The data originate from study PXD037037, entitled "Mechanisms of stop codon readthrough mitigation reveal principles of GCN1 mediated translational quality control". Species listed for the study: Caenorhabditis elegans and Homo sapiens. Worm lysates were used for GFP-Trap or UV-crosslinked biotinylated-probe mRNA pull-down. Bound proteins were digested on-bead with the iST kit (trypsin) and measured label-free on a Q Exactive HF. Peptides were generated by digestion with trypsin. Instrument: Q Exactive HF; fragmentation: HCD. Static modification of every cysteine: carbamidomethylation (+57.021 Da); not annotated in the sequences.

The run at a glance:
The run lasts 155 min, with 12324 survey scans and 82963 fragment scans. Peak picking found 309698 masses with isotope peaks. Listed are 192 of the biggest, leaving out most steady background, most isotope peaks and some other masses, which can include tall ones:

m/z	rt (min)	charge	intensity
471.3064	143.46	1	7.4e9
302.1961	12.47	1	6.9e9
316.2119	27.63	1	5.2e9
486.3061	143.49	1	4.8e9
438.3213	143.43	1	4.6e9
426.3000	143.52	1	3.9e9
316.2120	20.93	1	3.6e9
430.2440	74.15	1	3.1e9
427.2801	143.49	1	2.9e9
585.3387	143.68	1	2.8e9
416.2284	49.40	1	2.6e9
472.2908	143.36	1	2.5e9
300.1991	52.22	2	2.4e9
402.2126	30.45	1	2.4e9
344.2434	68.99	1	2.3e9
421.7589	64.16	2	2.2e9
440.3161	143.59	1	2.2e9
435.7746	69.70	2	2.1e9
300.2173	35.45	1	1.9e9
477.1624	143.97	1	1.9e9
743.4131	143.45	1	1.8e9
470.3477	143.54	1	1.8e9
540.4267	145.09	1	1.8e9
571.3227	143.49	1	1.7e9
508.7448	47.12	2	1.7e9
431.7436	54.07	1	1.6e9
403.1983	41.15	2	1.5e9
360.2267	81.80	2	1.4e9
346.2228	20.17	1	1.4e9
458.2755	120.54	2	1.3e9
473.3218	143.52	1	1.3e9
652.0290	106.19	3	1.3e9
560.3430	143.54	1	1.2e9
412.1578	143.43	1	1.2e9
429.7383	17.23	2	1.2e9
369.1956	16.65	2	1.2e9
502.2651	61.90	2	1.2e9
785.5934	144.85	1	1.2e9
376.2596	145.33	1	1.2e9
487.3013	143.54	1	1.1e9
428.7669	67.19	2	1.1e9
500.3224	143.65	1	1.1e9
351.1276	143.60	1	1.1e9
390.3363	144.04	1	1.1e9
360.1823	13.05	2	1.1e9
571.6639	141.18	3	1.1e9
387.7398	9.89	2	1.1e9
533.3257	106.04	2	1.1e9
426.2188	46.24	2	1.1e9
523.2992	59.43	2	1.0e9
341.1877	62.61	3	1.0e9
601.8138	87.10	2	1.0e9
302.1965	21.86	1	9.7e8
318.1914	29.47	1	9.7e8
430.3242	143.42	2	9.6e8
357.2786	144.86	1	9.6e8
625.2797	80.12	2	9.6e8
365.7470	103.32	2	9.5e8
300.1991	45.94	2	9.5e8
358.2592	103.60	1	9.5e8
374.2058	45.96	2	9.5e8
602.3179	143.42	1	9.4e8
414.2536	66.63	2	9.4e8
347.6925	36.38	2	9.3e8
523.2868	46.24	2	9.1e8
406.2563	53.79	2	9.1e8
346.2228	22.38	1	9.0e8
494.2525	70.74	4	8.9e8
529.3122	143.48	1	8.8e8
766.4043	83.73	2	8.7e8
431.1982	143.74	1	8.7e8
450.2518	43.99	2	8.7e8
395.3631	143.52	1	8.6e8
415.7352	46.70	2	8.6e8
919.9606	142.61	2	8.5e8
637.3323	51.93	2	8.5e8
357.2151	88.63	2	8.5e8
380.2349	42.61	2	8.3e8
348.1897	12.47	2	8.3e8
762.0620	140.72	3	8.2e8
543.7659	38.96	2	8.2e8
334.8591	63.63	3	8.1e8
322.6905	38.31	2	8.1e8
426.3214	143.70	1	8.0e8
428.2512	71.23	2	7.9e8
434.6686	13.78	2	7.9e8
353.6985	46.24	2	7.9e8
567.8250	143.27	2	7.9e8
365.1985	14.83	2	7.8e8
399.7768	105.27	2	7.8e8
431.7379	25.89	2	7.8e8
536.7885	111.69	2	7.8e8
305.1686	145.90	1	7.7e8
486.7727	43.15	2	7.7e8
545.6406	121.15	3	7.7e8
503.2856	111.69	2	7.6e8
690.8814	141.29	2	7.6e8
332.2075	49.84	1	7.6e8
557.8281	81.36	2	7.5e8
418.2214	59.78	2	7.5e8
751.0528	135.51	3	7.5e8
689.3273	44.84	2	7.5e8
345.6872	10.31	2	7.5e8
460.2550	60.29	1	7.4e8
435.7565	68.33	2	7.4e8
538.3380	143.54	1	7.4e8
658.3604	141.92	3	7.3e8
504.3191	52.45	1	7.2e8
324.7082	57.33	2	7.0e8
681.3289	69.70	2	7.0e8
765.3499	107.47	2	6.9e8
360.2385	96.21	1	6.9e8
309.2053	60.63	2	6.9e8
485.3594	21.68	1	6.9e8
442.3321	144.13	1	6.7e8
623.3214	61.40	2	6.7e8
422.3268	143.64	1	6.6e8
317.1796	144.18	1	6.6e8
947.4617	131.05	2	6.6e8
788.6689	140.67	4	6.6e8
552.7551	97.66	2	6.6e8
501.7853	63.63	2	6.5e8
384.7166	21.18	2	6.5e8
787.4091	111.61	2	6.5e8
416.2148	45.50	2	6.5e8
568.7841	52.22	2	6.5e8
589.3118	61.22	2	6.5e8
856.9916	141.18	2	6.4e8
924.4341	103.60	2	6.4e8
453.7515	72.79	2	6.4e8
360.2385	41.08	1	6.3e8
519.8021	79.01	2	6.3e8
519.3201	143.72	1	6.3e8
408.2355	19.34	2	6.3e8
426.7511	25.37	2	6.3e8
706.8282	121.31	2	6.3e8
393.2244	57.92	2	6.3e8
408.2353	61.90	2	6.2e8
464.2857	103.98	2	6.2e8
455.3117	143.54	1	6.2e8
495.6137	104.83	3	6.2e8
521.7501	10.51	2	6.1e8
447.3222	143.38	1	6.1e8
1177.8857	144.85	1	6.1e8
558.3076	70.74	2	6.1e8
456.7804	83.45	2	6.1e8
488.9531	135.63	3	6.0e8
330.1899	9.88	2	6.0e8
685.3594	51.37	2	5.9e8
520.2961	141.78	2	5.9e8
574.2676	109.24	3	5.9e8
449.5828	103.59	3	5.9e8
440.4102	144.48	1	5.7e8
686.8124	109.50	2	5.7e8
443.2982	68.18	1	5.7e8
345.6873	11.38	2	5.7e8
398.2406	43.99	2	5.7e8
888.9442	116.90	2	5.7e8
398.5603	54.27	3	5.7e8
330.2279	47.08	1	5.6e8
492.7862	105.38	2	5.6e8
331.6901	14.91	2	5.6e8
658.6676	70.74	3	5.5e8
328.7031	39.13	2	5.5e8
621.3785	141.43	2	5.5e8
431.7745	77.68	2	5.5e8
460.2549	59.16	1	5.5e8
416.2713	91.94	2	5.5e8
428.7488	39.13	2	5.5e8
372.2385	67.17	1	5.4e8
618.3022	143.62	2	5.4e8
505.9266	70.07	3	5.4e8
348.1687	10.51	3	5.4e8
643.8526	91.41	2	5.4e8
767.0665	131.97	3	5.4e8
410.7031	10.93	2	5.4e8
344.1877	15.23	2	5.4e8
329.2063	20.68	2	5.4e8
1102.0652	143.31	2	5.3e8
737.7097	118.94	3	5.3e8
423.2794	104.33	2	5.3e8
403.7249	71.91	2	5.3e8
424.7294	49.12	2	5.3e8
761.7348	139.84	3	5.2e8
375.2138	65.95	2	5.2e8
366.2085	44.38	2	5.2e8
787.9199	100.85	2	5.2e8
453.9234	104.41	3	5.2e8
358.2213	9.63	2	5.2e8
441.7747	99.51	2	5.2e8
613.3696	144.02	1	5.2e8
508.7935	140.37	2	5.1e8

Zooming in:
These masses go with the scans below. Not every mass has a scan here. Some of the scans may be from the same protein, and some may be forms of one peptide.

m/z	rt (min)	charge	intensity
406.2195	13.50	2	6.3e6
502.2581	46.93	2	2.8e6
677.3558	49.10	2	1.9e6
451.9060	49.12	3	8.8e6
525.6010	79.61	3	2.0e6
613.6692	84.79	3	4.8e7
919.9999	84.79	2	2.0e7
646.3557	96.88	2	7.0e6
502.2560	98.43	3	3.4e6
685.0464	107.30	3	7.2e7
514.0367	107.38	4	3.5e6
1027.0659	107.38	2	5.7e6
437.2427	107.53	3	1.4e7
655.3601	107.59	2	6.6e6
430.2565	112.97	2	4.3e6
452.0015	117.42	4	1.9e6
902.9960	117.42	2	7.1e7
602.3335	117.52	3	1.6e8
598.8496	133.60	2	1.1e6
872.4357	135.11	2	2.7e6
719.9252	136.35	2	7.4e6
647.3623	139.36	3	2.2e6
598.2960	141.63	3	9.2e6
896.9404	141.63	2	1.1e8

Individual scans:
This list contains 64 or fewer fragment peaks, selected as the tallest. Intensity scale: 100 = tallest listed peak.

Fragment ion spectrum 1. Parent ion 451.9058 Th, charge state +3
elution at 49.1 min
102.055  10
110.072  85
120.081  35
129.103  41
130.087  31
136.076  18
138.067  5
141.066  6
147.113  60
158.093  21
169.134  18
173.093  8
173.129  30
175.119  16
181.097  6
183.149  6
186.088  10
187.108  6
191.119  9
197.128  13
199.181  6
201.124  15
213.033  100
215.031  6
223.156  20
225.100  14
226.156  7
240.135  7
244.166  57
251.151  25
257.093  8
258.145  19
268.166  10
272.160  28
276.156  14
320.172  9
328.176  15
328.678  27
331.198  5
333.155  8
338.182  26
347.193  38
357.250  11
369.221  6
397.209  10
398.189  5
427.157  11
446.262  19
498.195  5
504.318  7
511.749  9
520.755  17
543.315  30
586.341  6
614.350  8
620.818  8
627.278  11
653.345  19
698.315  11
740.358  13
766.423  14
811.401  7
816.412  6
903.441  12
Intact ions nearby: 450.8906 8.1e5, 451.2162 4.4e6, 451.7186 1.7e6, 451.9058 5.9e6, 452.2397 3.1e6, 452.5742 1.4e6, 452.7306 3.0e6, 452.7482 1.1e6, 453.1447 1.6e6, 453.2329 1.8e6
Proposed sequence: LSLHSSDAPVAEK (prob. 99%)
From: Eukaryotic translation initiation factor 4E-1 (ife-1, O45551)
Marked peaks:
y1: 147.113
y2: 276.156
y3: 347.193
y4: 446.262
y5: 543.315
y5(2+): 272.160
y6: 614.350
y8: 816.412
y9: 903.441
y10(2+): 520.755
y12(2+): 620.818
b2: 201.124
b7: 740.358
b8: 811.401
y1-18: 129.103
y1-17: 130.087
y2-18: 258.145
y10-18(2+): 511.749
a2: 173.129
internal APV: 268.166
internal SLH-18: 320.172
internal SLH: 338.182
internal PVAE: 397.209
internal HSSD: 427.157
Imm-E: 102.055
Imm-H: 110.072

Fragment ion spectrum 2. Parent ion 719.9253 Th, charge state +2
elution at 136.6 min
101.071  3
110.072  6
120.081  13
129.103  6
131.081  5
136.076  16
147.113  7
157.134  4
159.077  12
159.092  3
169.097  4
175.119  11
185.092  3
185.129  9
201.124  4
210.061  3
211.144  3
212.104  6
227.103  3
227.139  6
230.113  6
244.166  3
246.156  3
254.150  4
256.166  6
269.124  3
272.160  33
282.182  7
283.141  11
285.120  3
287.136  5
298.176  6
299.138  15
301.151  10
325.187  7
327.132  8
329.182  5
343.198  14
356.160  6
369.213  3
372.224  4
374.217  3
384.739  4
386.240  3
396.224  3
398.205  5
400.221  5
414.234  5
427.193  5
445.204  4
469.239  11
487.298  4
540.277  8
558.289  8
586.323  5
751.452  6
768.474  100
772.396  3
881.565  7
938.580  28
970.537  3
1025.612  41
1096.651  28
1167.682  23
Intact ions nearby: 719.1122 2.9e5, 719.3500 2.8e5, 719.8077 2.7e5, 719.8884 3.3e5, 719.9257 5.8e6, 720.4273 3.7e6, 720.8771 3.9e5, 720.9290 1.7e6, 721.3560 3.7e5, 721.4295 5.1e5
Proposed sequence: SAIAASGIPALLQAR (prob. 99%)
From: Large ribosomal subunit protein uL4 (rpl-4, O02056)
Marked peaks:
y1: 175.119
y2: 246.156
y3: 374.217
y4: 487.298
y7: 768.474
y7(2+): 384.739
y8: 881.565
y9: 938.580
y10: 1025.612
y11: 1096.651
y12: 1167.682
b2: 159.077
b3: 272.160
b4: 343.198
b5: 414.234
b7: 558.289
y7-17: 751.452
b3-18: 254.150
b4-18: 325.187
b5-18: 396.224
b7-18: 540.277
a2: 131.081
a3: 244.166
a5: 386.240
internal AI-28: 157.134
internal PA: 169.097
internal AI: 185.129
internal IP: 211.144
internal AAS-18: 212.104
internal AAS: 230.113
internal AIA: 256.166
internal IPA: 282.182
internal AASG: 287.136
internal ASGI: 329.182
Imm-Q: 101.071

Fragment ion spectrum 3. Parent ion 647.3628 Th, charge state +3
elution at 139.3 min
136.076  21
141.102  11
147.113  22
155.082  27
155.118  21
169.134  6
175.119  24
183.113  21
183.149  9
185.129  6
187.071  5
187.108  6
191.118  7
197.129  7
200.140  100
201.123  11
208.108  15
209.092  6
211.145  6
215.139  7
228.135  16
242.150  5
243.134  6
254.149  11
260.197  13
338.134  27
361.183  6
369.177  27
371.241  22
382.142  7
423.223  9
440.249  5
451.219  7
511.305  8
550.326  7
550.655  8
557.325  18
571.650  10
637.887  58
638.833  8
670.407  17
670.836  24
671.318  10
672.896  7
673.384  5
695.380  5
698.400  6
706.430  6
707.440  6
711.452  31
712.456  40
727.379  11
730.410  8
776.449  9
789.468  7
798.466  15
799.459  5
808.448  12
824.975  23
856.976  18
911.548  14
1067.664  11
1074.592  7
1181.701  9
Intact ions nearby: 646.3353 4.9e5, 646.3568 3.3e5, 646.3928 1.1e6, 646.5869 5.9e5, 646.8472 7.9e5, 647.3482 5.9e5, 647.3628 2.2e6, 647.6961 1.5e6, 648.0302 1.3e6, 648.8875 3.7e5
Proposed sequence: NIPGVDVM[+15.9949]NVERLNLLK (prob. 99%)
From: Large ribosomal subunit protein uL4 (rpl-4, O02056)
Marked peaks:
y1: 147.113
y2: 260.197
y11(2+): 672.896
y12(2+): 730.410
y14(2+): 808.448
y15(2+): 856.976
y15(3+): 571.650
b2: 228.135
b7: 695.380
b12(2+): 670.836
b13(2+): 727.379
y10-64: 1181.701
y12-64(2+): 698.400
y14-64(2+): 776.449
y15-64(2+): 824.975
a2: 200.140
internal PGV: 254.149
internal PGVD: 369.177

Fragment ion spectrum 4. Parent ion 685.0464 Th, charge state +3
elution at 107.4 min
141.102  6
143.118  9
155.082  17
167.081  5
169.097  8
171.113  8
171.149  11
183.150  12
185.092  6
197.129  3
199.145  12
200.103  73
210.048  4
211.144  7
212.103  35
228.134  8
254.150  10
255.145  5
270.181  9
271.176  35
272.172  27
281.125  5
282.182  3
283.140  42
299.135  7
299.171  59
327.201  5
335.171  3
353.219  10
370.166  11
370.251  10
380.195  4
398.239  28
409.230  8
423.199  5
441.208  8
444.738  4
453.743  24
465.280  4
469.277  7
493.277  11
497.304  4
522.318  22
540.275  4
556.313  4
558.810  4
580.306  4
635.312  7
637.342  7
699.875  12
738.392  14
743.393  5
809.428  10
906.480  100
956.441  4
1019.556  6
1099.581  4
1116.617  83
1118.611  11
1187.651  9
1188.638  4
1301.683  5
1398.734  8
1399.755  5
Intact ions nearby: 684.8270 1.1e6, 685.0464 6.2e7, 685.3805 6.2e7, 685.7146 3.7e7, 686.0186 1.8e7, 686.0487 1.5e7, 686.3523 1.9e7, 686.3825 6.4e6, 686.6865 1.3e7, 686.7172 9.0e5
Proposed sequence: GAAVVVASPNAPIPATDLHPR (prob. 99%)
From: RNAi-Induced Longevity (ril-1, O17694)
Marked peaks:
y2: 272.172
y3: 409.230
y4: 522.318
y5: 637.342
y6: 738.392
y7: 809.428
y8: 906.480
y8(2+): 453.743
y9: 1019.556
y10: 1116.617
y10(2+): 558.810
y11: 1187.651
y12: 1301.683
y13: 1398.734
y13(2+): 699.875
y14(2+): 743.393
b3: 200.103
b4: 299.171
b5: 398.239
b6: 497.304
y2-17: 255.145
y8-18(2+): 444.738
y10-17: 1099.581
b16-17: 1399.755
a4: 271.176
internal AP-28: 141.102
internal AV-28: 143.118
internal SP-18: 167.081
internal AP: 169.097
internal AV: 171.113
internal VV-28: 171.149
internal PI-28: 183.150
internal SP: 185.092
internal VV: 199.145
internal PI: 211.144
internal PN: 212.103
internal AVV: 270.181
internal SPN-18: 281.125
internal API: 282.182
internal PNA: 283.140
internal SPN: 299.135
internal PNAP: 380.195
internal PNAPI: 493.277
internal PATDLH: 635.312

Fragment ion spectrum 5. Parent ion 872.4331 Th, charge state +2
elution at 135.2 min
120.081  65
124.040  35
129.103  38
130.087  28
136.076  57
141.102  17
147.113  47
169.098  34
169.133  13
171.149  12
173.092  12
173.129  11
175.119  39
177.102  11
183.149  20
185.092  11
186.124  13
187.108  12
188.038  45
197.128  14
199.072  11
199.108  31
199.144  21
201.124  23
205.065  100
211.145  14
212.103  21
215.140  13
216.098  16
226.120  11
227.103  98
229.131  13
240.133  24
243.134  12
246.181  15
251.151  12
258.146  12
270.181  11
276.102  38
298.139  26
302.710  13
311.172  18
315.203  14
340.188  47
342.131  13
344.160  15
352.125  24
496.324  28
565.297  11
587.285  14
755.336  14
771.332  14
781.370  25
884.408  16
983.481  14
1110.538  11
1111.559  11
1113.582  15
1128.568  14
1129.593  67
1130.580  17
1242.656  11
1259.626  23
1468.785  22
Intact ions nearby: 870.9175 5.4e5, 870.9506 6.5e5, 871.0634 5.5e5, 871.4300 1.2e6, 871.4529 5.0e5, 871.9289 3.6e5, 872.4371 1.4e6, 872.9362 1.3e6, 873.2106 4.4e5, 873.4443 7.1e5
Proposed sequence: unassigned

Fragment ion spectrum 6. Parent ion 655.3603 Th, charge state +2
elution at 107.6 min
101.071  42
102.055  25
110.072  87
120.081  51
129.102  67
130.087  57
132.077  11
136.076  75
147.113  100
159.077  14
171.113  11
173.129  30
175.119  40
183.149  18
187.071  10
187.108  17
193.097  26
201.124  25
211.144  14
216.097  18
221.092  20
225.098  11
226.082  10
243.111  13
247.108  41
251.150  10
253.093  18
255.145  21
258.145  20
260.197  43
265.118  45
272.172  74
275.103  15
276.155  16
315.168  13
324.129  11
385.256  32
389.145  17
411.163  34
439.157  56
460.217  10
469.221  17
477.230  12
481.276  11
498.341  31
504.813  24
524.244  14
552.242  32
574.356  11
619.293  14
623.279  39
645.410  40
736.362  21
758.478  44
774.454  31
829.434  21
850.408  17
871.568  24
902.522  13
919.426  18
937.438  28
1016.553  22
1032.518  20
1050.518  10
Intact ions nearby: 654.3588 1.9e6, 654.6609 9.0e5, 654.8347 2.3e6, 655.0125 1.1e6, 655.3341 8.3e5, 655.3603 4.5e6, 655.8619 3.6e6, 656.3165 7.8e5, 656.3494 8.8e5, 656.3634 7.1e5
Proposed sequence: DADHLAINSLIK (prob. 99%)
From: Ubiquitin thioesterase otubain-like (otub-1, Q9XVR6)
Marked peaks:
y1: 147.113
y2: 260.197
y5: 574.356
y7: 758.478
y8: 871.568
y9(2+): 504.813
b2: 187.071
b4: 439.157
b5: 552.242
b6: 623.279
b7: 736.362
b8: 850.408
b9: 937.438
b9(2+): 469.221
b10: 1050.518
y1-18: 129.102
y1-17: 130.087
b9-18: 919.426
b9-18(2+): 460.217
b10-18: 1032.518
a2: 159.077
a4: 411.163
a5: 524.244
internal INS: 315.168
internal ADH: 324.129
Imm-H: 110.072
Another precursor seems to contribute: EYNQEFLLPR [z=2] - y1 175.119, y2 272.172, y3 385.256, y4 498.341, y5 645.410, y6 774.454, y8 1016.553

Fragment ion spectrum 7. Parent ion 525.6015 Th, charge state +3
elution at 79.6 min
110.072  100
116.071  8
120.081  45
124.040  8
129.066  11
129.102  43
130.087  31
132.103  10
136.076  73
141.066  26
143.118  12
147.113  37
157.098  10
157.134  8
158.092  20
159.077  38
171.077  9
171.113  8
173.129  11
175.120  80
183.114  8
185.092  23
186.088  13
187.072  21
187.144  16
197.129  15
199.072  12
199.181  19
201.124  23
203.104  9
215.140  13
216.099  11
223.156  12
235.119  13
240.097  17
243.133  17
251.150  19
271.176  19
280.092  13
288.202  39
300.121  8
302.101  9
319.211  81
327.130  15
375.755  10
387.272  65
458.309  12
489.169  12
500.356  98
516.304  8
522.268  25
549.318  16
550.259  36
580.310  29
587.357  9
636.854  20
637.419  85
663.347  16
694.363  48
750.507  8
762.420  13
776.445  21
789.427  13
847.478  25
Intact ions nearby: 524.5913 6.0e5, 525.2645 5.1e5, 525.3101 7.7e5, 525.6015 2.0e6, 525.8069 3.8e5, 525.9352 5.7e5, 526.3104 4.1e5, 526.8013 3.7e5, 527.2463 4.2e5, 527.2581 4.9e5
Proposed sequence: GEDLSREEAEAVLR via the M+1 peak (prob. 99%)
From: Proteasome subunit beta (pbs-7, P90868)
Marked peaks:
y1: 175.120
y2: 288.202
y3: 387.272
y4: 458.309
y5: 587.357
y10(2+): 580.310
y11(2+): 636.854
y12(2+): 694.363
b2: 187.072
b3: 302.101
y1-17: 158.092
y2-17: 271.176
a2: 159.077

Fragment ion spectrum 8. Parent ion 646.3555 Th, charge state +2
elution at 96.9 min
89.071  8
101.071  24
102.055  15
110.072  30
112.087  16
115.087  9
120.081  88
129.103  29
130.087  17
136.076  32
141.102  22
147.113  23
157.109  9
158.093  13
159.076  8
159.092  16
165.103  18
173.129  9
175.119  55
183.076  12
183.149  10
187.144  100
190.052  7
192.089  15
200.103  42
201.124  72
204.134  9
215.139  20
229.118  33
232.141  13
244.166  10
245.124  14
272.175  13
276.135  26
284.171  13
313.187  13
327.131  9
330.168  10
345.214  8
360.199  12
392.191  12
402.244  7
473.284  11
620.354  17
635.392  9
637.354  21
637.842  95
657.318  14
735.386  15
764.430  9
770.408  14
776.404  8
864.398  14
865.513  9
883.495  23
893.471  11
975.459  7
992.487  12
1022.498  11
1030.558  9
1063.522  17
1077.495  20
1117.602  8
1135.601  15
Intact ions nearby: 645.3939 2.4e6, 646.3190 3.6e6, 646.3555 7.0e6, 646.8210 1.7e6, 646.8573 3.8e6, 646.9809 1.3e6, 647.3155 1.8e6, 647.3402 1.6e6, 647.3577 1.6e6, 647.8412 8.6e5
Proposed sequence: RLEEELLFSR (prob. 99%)
From: Chloride channel protein (clh-6, G5EC75)
Marked peaks:
y1: 175.119
y5: 635.392
y6: 764.430
y7: 893.471
y8: 1022.498
y9: 1135.601
b5: 657.318
b6: 770.408
b7: 883.495
b8: 1030.558
b9: 1117.602
y1-18: 157.109
y1-17: 158.093
y2-17: 245.124
y3-17: 392.191
parent-18(2+): 637.354
parent-17(2+): 637.842
Imm-E: 102.055
Imm-R-17: 112.087
Imm-F: 120.081

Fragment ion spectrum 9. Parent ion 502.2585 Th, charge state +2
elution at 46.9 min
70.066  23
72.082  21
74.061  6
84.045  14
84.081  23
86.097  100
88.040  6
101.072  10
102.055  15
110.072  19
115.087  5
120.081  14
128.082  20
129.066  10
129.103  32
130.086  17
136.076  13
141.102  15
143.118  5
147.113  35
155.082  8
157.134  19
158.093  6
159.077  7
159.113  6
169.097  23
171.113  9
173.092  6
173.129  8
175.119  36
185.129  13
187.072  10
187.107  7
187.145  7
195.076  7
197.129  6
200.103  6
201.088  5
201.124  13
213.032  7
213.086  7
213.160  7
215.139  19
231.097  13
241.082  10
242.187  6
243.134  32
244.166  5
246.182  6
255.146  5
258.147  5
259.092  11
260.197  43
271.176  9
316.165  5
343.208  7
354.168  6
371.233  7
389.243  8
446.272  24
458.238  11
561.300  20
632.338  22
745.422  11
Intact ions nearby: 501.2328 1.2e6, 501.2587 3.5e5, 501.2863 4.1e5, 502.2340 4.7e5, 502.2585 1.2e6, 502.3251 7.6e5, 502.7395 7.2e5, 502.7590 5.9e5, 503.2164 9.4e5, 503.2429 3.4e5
Proposed sequence: EELAGTQQK (prob. 45%) or EELADGTIR (prob. 35%)
Another sequence also explains some of the peaks.
Marked peaks, assuming the first:
y1: 147.113
y5: 561.300
y6: 632.338
y7: 745.422
b2: 259.092
y1-18: 129.103
y1-17: 130.086
y2-17: 258.147
b2-18: 241.082
b3-18: 354.168
a1: 102.055
a2: 231.097
Imm-T: 74.061
Imm-E-18: 84.045
Imm-K-17: 84.081
Imm-L/I: 86.097
Imm-Q: 101.072

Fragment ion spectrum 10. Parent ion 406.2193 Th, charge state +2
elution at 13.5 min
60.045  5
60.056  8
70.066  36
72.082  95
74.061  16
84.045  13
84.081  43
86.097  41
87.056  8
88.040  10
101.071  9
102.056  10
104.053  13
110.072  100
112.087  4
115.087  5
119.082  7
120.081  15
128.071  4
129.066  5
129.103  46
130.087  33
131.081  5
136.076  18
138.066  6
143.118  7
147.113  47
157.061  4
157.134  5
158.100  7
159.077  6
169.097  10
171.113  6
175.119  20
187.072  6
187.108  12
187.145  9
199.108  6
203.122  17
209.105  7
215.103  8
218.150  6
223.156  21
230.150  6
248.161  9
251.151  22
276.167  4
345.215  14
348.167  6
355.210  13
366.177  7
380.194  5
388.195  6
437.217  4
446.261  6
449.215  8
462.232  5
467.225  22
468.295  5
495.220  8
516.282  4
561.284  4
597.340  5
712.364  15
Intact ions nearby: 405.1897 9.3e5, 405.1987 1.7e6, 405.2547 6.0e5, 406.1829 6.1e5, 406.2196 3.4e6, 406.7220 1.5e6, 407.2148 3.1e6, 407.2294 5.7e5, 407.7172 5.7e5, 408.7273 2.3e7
Proposed sequence: HLDTPTK (prob. 99%)
From: NADAR domain-containing protein (sna-3, Q9GYR5)
Marked peaks:
y1: 147.113
y2: 248.161
y3: 345.215
y4: 446.261
y5: 561.284
b2: 251.151
b3: 366.177
b4: 467.225
y1-18: 129.103
y1-17: 130.087
y2-18: 230.150
b3-18: 348.167
b4-18: 449.215
a2: 223.156
internal TP-28: 171.113
internal TP: 199.108
Imm-P: 70.066
Imm-T: 74.061
Imm-K-17: 84.081
Imm-L/I: 86.097
Imm-D: 88.040
Imm-H: 110.072

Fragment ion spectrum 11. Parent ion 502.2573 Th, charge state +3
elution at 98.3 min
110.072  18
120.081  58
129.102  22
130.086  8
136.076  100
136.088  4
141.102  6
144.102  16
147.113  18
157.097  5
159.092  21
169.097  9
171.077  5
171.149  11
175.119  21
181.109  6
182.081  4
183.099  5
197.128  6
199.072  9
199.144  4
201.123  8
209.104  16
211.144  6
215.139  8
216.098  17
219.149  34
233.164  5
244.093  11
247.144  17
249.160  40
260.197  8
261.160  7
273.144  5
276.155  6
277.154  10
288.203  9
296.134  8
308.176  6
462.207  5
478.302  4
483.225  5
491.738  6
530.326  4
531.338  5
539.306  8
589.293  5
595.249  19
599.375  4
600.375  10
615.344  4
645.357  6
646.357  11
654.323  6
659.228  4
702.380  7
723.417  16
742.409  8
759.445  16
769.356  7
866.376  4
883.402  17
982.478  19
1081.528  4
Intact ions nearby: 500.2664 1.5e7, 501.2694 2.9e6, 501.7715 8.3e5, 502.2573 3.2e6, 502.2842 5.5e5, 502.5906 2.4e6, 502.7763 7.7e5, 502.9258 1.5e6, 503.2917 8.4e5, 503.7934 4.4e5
Proposed sequence: YLFVVNDDNHLR (prob. 99%)
From: Chloride channel protein (clh-6, G5EC75)
Marked peaks:
y1: 175.119
y2: 288.203
y4: 539.306
y5: 654.323
y6: 769.356
y7: 883.402
y8: 982.478
y8(2+): 491.738
y9: 1081.528
b2: 277.154
y7-17: 866.376
y8-17(2+): 483.225
a2: 249.160
internal VV-28: 171.149
internal VV: 199.144
internal FV-28: 219.149
internal LF-28: 233.164
internal FV: 247.144
internal LF: 261.160
Imm-H: 110.072
Imm-F: 120.081
Imm-Y: 136.076

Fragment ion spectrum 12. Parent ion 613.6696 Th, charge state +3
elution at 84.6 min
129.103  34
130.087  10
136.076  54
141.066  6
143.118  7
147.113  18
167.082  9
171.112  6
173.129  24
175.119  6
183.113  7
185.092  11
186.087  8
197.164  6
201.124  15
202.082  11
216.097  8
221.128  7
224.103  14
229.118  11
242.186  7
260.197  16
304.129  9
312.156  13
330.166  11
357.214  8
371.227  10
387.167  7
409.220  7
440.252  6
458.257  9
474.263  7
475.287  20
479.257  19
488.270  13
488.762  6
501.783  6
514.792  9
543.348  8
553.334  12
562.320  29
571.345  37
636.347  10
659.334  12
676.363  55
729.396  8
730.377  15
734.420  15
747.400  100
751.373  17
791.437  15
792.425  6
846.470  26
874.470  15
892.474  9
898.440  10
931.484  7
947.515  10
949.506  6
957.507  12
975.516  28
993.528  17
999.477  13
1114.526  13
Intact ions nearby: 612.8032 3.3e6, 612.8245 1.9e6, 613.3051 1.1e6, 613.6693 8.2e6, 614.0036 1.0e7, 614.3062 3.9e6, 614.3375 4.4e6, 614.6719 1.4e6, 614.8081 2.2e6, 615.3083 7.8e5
Proposed sequence: KLDTIYGTTVANSSQLK (prob. 99%)
From: Large ribosomal subunit protein uL4 (rpl-4, O02056)
Marked peaks:
y1: 147.113
y2: 260.197
y4: 475.287
y5: 562.320
y6: 676.363
y7: 747.400
y8: 846.470
y9: 947.515
y9(2+): 474.263
b2: 242.186
b3: 357.214
b4: 458.257
b5: 571.345
b7: 791.437
b8: 892.474
b9: 993.528
y1-18: 129.103
y1-17: 130.087
y3-17: 371.227
y6-17: 659.334
y7-18: 729.396
y7-17: 730.377
b4-18: 440.252
b5-18: 553.334
b8-18: 874.470
b9-18: 975.516
a5: 543.348
internal VA-28: 143.118
internal VA: 171.112
internal TV-28: 173.129
internal TV-18: 183.113
internal AN: 186.087
internal TV: 201.124
internal NS: 202.082
internal SQ: 216.097
internal LD: 229.118
internal LDT-18: 312.156
internal LDT: 330.166
Imm-Y: 136.076

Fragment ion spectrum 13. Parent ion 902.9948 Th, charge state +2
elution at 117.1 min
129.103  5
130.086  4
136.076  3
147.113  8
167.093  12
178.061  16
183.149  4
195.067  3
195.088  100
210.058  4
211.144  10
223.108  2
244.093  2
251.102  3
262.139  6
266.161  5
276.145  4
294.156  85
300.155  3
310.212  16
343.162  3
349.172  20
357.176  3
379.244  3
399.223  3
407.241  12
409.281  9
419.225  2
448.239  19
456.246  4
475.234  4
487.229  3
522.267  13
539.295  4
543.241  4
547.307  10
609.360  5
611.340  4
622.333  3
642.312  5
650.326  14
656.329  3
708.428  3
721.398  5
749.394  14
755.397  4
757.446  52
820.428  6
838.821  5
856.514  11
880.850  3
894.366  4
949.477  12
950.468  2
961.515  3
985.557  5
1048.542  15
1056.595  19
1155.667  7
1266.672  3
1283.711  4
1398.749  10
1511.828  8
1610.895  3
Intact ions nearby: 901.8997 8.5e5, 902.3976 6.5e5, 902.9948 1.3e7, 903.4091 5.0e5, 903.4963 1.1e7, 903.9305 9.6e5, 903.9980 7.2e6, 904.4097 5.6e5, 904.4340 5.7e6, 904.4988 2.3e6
Proposed sequence: GHVIDQVAEVPLVVSDK (prob. 99%)
From: Large ribosomal subunit protein uL4 (rpl-4, O02056)
Marked peaks:
y1: 147.113
y2: 262.139
y3: 349.172
y4: 448.239
y5: 547.307
y7: 757.446
y8: 856.514
y9: 985.557
y10: 1056.595
y11: 1155.667
y12: 1283.711
y13: 1398.749
y14: 1511.828
y15: 1610.895
b2: 195.088
b3: 294.156
b4: 407.241
b5: 522.267
b6: 650.326
b7: 749.394
b8: 820.428
b9: 949.477
b10: 1048.542
y1-18: 129.103
y1-17: 130.086
b3-18: 276.145
a2: 167.093
a3: 266.161
a4: 379.244
a6: 622.333
a7: 721.398
internal PL-28: 183.149
internal PL: 211.144
internal DQ: 244.093
internal VAE: 300.155
internal VPL: 310.212
internal DQV: 343.162
internal IDQ: 357.176
internal VAEV: 399.223
internal VPLV: 409.281
internal VIDQ: 456.246
internal PLVVSD: 611.340

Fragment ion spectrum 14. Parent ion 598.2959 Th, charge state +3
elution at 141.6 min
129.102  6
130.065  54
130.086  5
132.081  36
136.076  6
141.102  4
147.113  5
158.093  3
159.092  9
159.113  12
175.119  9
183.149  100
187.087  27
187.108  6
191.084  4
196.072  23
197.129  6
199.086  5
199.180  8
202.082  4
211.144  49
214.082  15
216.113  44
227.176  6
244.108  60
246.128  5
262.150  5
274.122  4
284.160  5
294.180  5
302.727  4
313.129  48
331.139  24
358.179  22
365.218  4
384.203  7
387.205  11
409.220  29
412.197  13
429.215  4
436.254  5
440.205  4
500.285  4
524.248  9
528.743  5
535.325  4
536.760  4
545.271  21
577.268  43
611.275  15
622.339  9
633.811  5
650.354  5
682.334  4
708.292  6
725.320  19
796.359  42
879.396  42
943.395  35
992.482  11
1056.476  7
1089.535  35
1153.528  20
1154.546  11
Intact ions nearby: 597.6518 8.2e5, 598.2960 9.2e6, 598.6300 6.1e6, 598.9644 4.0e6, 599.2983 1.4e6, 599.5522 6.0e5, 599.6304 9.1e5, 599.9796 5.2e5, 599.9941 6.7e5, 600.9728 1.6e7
Proposed sequence: GWSVPLPIM[+15.9949]ANSDFSR (prob. 99%)
From: Large ribosomal subunit protein uL4 (rpl-4, O02056)
Marked peaks:
y1: 175.119
y2: 262.150
y3: 409.220
y4: 524.248
y5: 611.275
y6: 725.320
y7: 796.359
y8: 943.395
y9: 1056.476
y9(2+): 528.743
y10: 1153.528
y10(2+): 577.268
y11(2+): 633.811
y12(2+): 682.334
b2: 244.108
b3: 331.139
y1-17: 158.093
y6-17: 708.292
y8-64: 879.396
y9-64: 992.482
y10-64: 1089.535
y10-64(2+): 545.271
b3-18: 313.129
b4-18: 412.197
b6-18: 622.339
a2: 216.113
internal SV-28: 159.113
internal PL-28: 183.149
internal SV: 187.108
internal VP: 197.129
internal NS: 202.082
internal PL: 211.144
internal SVP: 284.160
internal PIM[+15.9949]: 358.179
internal PIM[+15.9949]A: 429.215
Imm-W: 159.092

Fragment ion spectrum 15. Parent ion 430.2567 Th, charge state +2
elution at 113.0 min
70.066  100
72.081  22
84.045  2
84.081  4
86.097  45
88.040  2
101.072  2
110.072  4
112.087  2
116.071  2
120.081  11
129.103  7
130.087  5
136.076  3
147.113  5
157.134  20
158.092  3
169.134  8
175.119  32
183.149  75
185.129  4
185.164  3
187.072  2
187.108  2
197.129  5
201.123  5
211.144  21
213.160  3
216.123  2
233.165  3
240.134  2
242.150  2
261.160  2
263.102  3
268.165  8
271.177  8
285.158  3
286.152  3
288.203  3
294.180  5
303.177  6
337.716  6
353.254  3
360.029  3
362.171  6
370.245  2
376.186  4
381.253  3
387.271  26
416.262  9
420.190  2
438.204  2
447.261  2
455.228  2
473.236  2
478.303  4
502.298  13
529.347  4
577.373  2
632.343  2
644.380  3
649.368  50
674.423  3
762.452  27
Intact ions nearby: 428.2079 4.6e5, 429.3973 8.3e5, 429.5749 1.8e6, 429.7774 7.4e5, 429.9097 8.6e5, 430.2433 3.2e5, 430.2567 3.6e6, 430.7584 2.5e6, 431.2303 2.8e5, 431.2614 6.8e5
Proposed sequence: PLFDVIR (prob. 99%)
From: Eukaryotic translation initiation factor 4E-1 (ife-1, O45551)
Marked peaks:
y1: 175.119
y2: 288.203
y3: 387.271
y4: 502.298
y5: 649.368
y6: 762.452
b2: 211.144
b4: 473.236
y1-17: 158.092
y2-17: 271.177
y3-17: 370.245
y5-17: 632.343
b4-18: 455.228
a2: 183.149
internal VI-28: 185.164
internal VI: 213.160
internal LF-28: 233.165
internal LF: 261.160
internal FD: 263.102
internal FDV: 362.171
internal LFD: 376.186
Imm-P: 70.066
Imm-V: 72.081
Imm-L/I: 86.097
Imm-D: 88.040
Imm-R-17: 112.087
Imm-F: 120.081

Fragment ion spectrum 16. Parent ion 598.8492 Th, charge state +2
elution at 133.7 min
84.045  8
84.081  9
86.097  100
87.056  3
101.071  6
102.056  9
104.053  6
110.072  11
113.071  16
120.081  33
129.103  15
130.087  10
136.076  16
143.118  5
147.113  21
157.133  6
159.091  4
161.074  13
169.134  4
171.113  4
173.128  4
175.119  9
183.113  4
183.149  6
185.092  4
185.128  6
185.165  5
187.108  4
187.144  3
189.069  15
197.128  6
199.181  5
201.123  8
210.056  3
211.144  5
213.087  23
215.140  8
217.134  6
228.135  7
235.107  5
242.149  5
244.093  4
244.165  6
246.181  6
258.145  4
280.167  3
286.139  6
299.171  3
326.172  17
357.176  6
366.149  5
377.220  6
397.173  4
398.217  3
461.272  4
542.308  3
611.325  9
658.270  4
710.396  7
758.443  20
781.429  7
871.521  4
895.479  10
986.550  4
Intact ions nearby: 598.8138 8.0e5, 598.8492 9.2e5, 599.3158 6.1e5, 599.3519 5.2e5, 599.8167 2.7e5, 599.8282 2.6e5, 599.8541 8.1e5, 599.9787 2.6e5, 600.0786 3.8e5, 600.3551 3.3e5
Proposed sequence: LPDLPSLSNLK (prob. 99%)
From: AP complex mu/sigma subunit domain-containing protein (aps-3, Q8T874)
Marked peaks:
y1: 147.113
y4: 461.272
y7: 758.443
y8: 871.521
y9: 986.550
y10(2+): 542.308
b2: 211.144
b3: 326.172
y1-18: 129.103
y1-17: 130.087
a2: 183.149
Imm-K-17: 84.081
Imm-L/I: 86.097
Imm-N: 87.056

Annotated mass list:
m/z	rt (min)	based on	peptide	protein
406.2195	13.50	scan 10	HLDTPTK	sna-3
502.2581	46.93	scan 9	EELAGTQQK (only a guess)	-
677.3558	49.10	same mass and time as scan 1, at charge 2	LSLHSSDAPVAEK	ife-1
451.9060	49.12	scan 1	LSLHSSDAPVAEK	ife-1
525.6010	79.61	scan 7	GEDLSREEAEAVLR via the M+1 peak	pbs-7
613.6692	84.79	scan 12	KLDTIYGTTVANSSQLK	rpl-4
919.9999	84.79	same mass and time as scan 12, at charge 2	KLDTIYGTTVANSSQLK	rpl-4
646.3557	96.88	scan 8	RLEEELLFSR	clh-6
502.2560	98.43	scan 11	YLFVVNDDNHLR	clh-6
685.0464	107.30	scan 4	GAAVVVASPNAPIPATDLHPR	ril-1
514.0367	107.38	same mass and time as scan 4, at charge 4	GAAVVVASPNAPIPATDLHPR	ril-1
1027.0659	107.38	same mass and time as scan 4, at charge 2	GAAVVVASPNAPIPATDLHPR	ril-1
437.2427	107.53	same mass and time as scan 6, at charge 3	DADHLAINSLIK	otub-1
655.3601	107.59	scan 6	DADHLAINSLIK	otub-1
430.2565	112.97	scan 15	PLFDVIR	ife-1
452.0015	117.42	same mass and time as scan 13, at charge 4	GHVIDQVAEVPLVVSDK	rpl-4
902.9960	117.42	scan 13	GHVIDQVAEVPLVVSDK	rpl-4
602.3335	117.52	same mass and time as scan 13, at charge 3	GHVIDQVAEVPLVVSDK	rpl-4
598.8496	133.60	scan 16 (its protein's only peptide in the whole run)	LPDLPSLSNLK	aps-3 (rests on one peptide)
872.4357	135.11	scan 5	not assigned	-
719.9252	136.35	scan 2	SAIAASGIPALLQAR	rpl-4
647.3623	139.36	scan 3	NIPGVDVM[+15.9949]NVERLNLLK	rpl-4
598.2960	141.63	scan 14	GWSVPLPIM[+15.9949]ANSDFSR	rpl-4
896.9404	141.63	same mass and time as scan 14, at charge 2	GWSVPLPIM[+15.9949]ANSDFSR	rpl-4

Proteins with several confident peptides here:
- Scans 1 and 15: 2 peptides of Eukaryotic translation initiation factor 4E-1 (ife-1, O45551). These scans cover residues 172-178 and 197-209 of its 212 residues.
- Scans 2, 3, 12, 13 and 14: 5 peptides of Large ribosomal subunit protein uL4 (rpl-4, O02056). These scans cover residues 125-156, 222-238, 258-274 and 276-291 of its 345 residues.
- Scans 8 and 11: 2 peptides of Chloride channel protein (clh-6, G5EC75). These scans cover residues 42-51 and 755-766 of its 796 residues.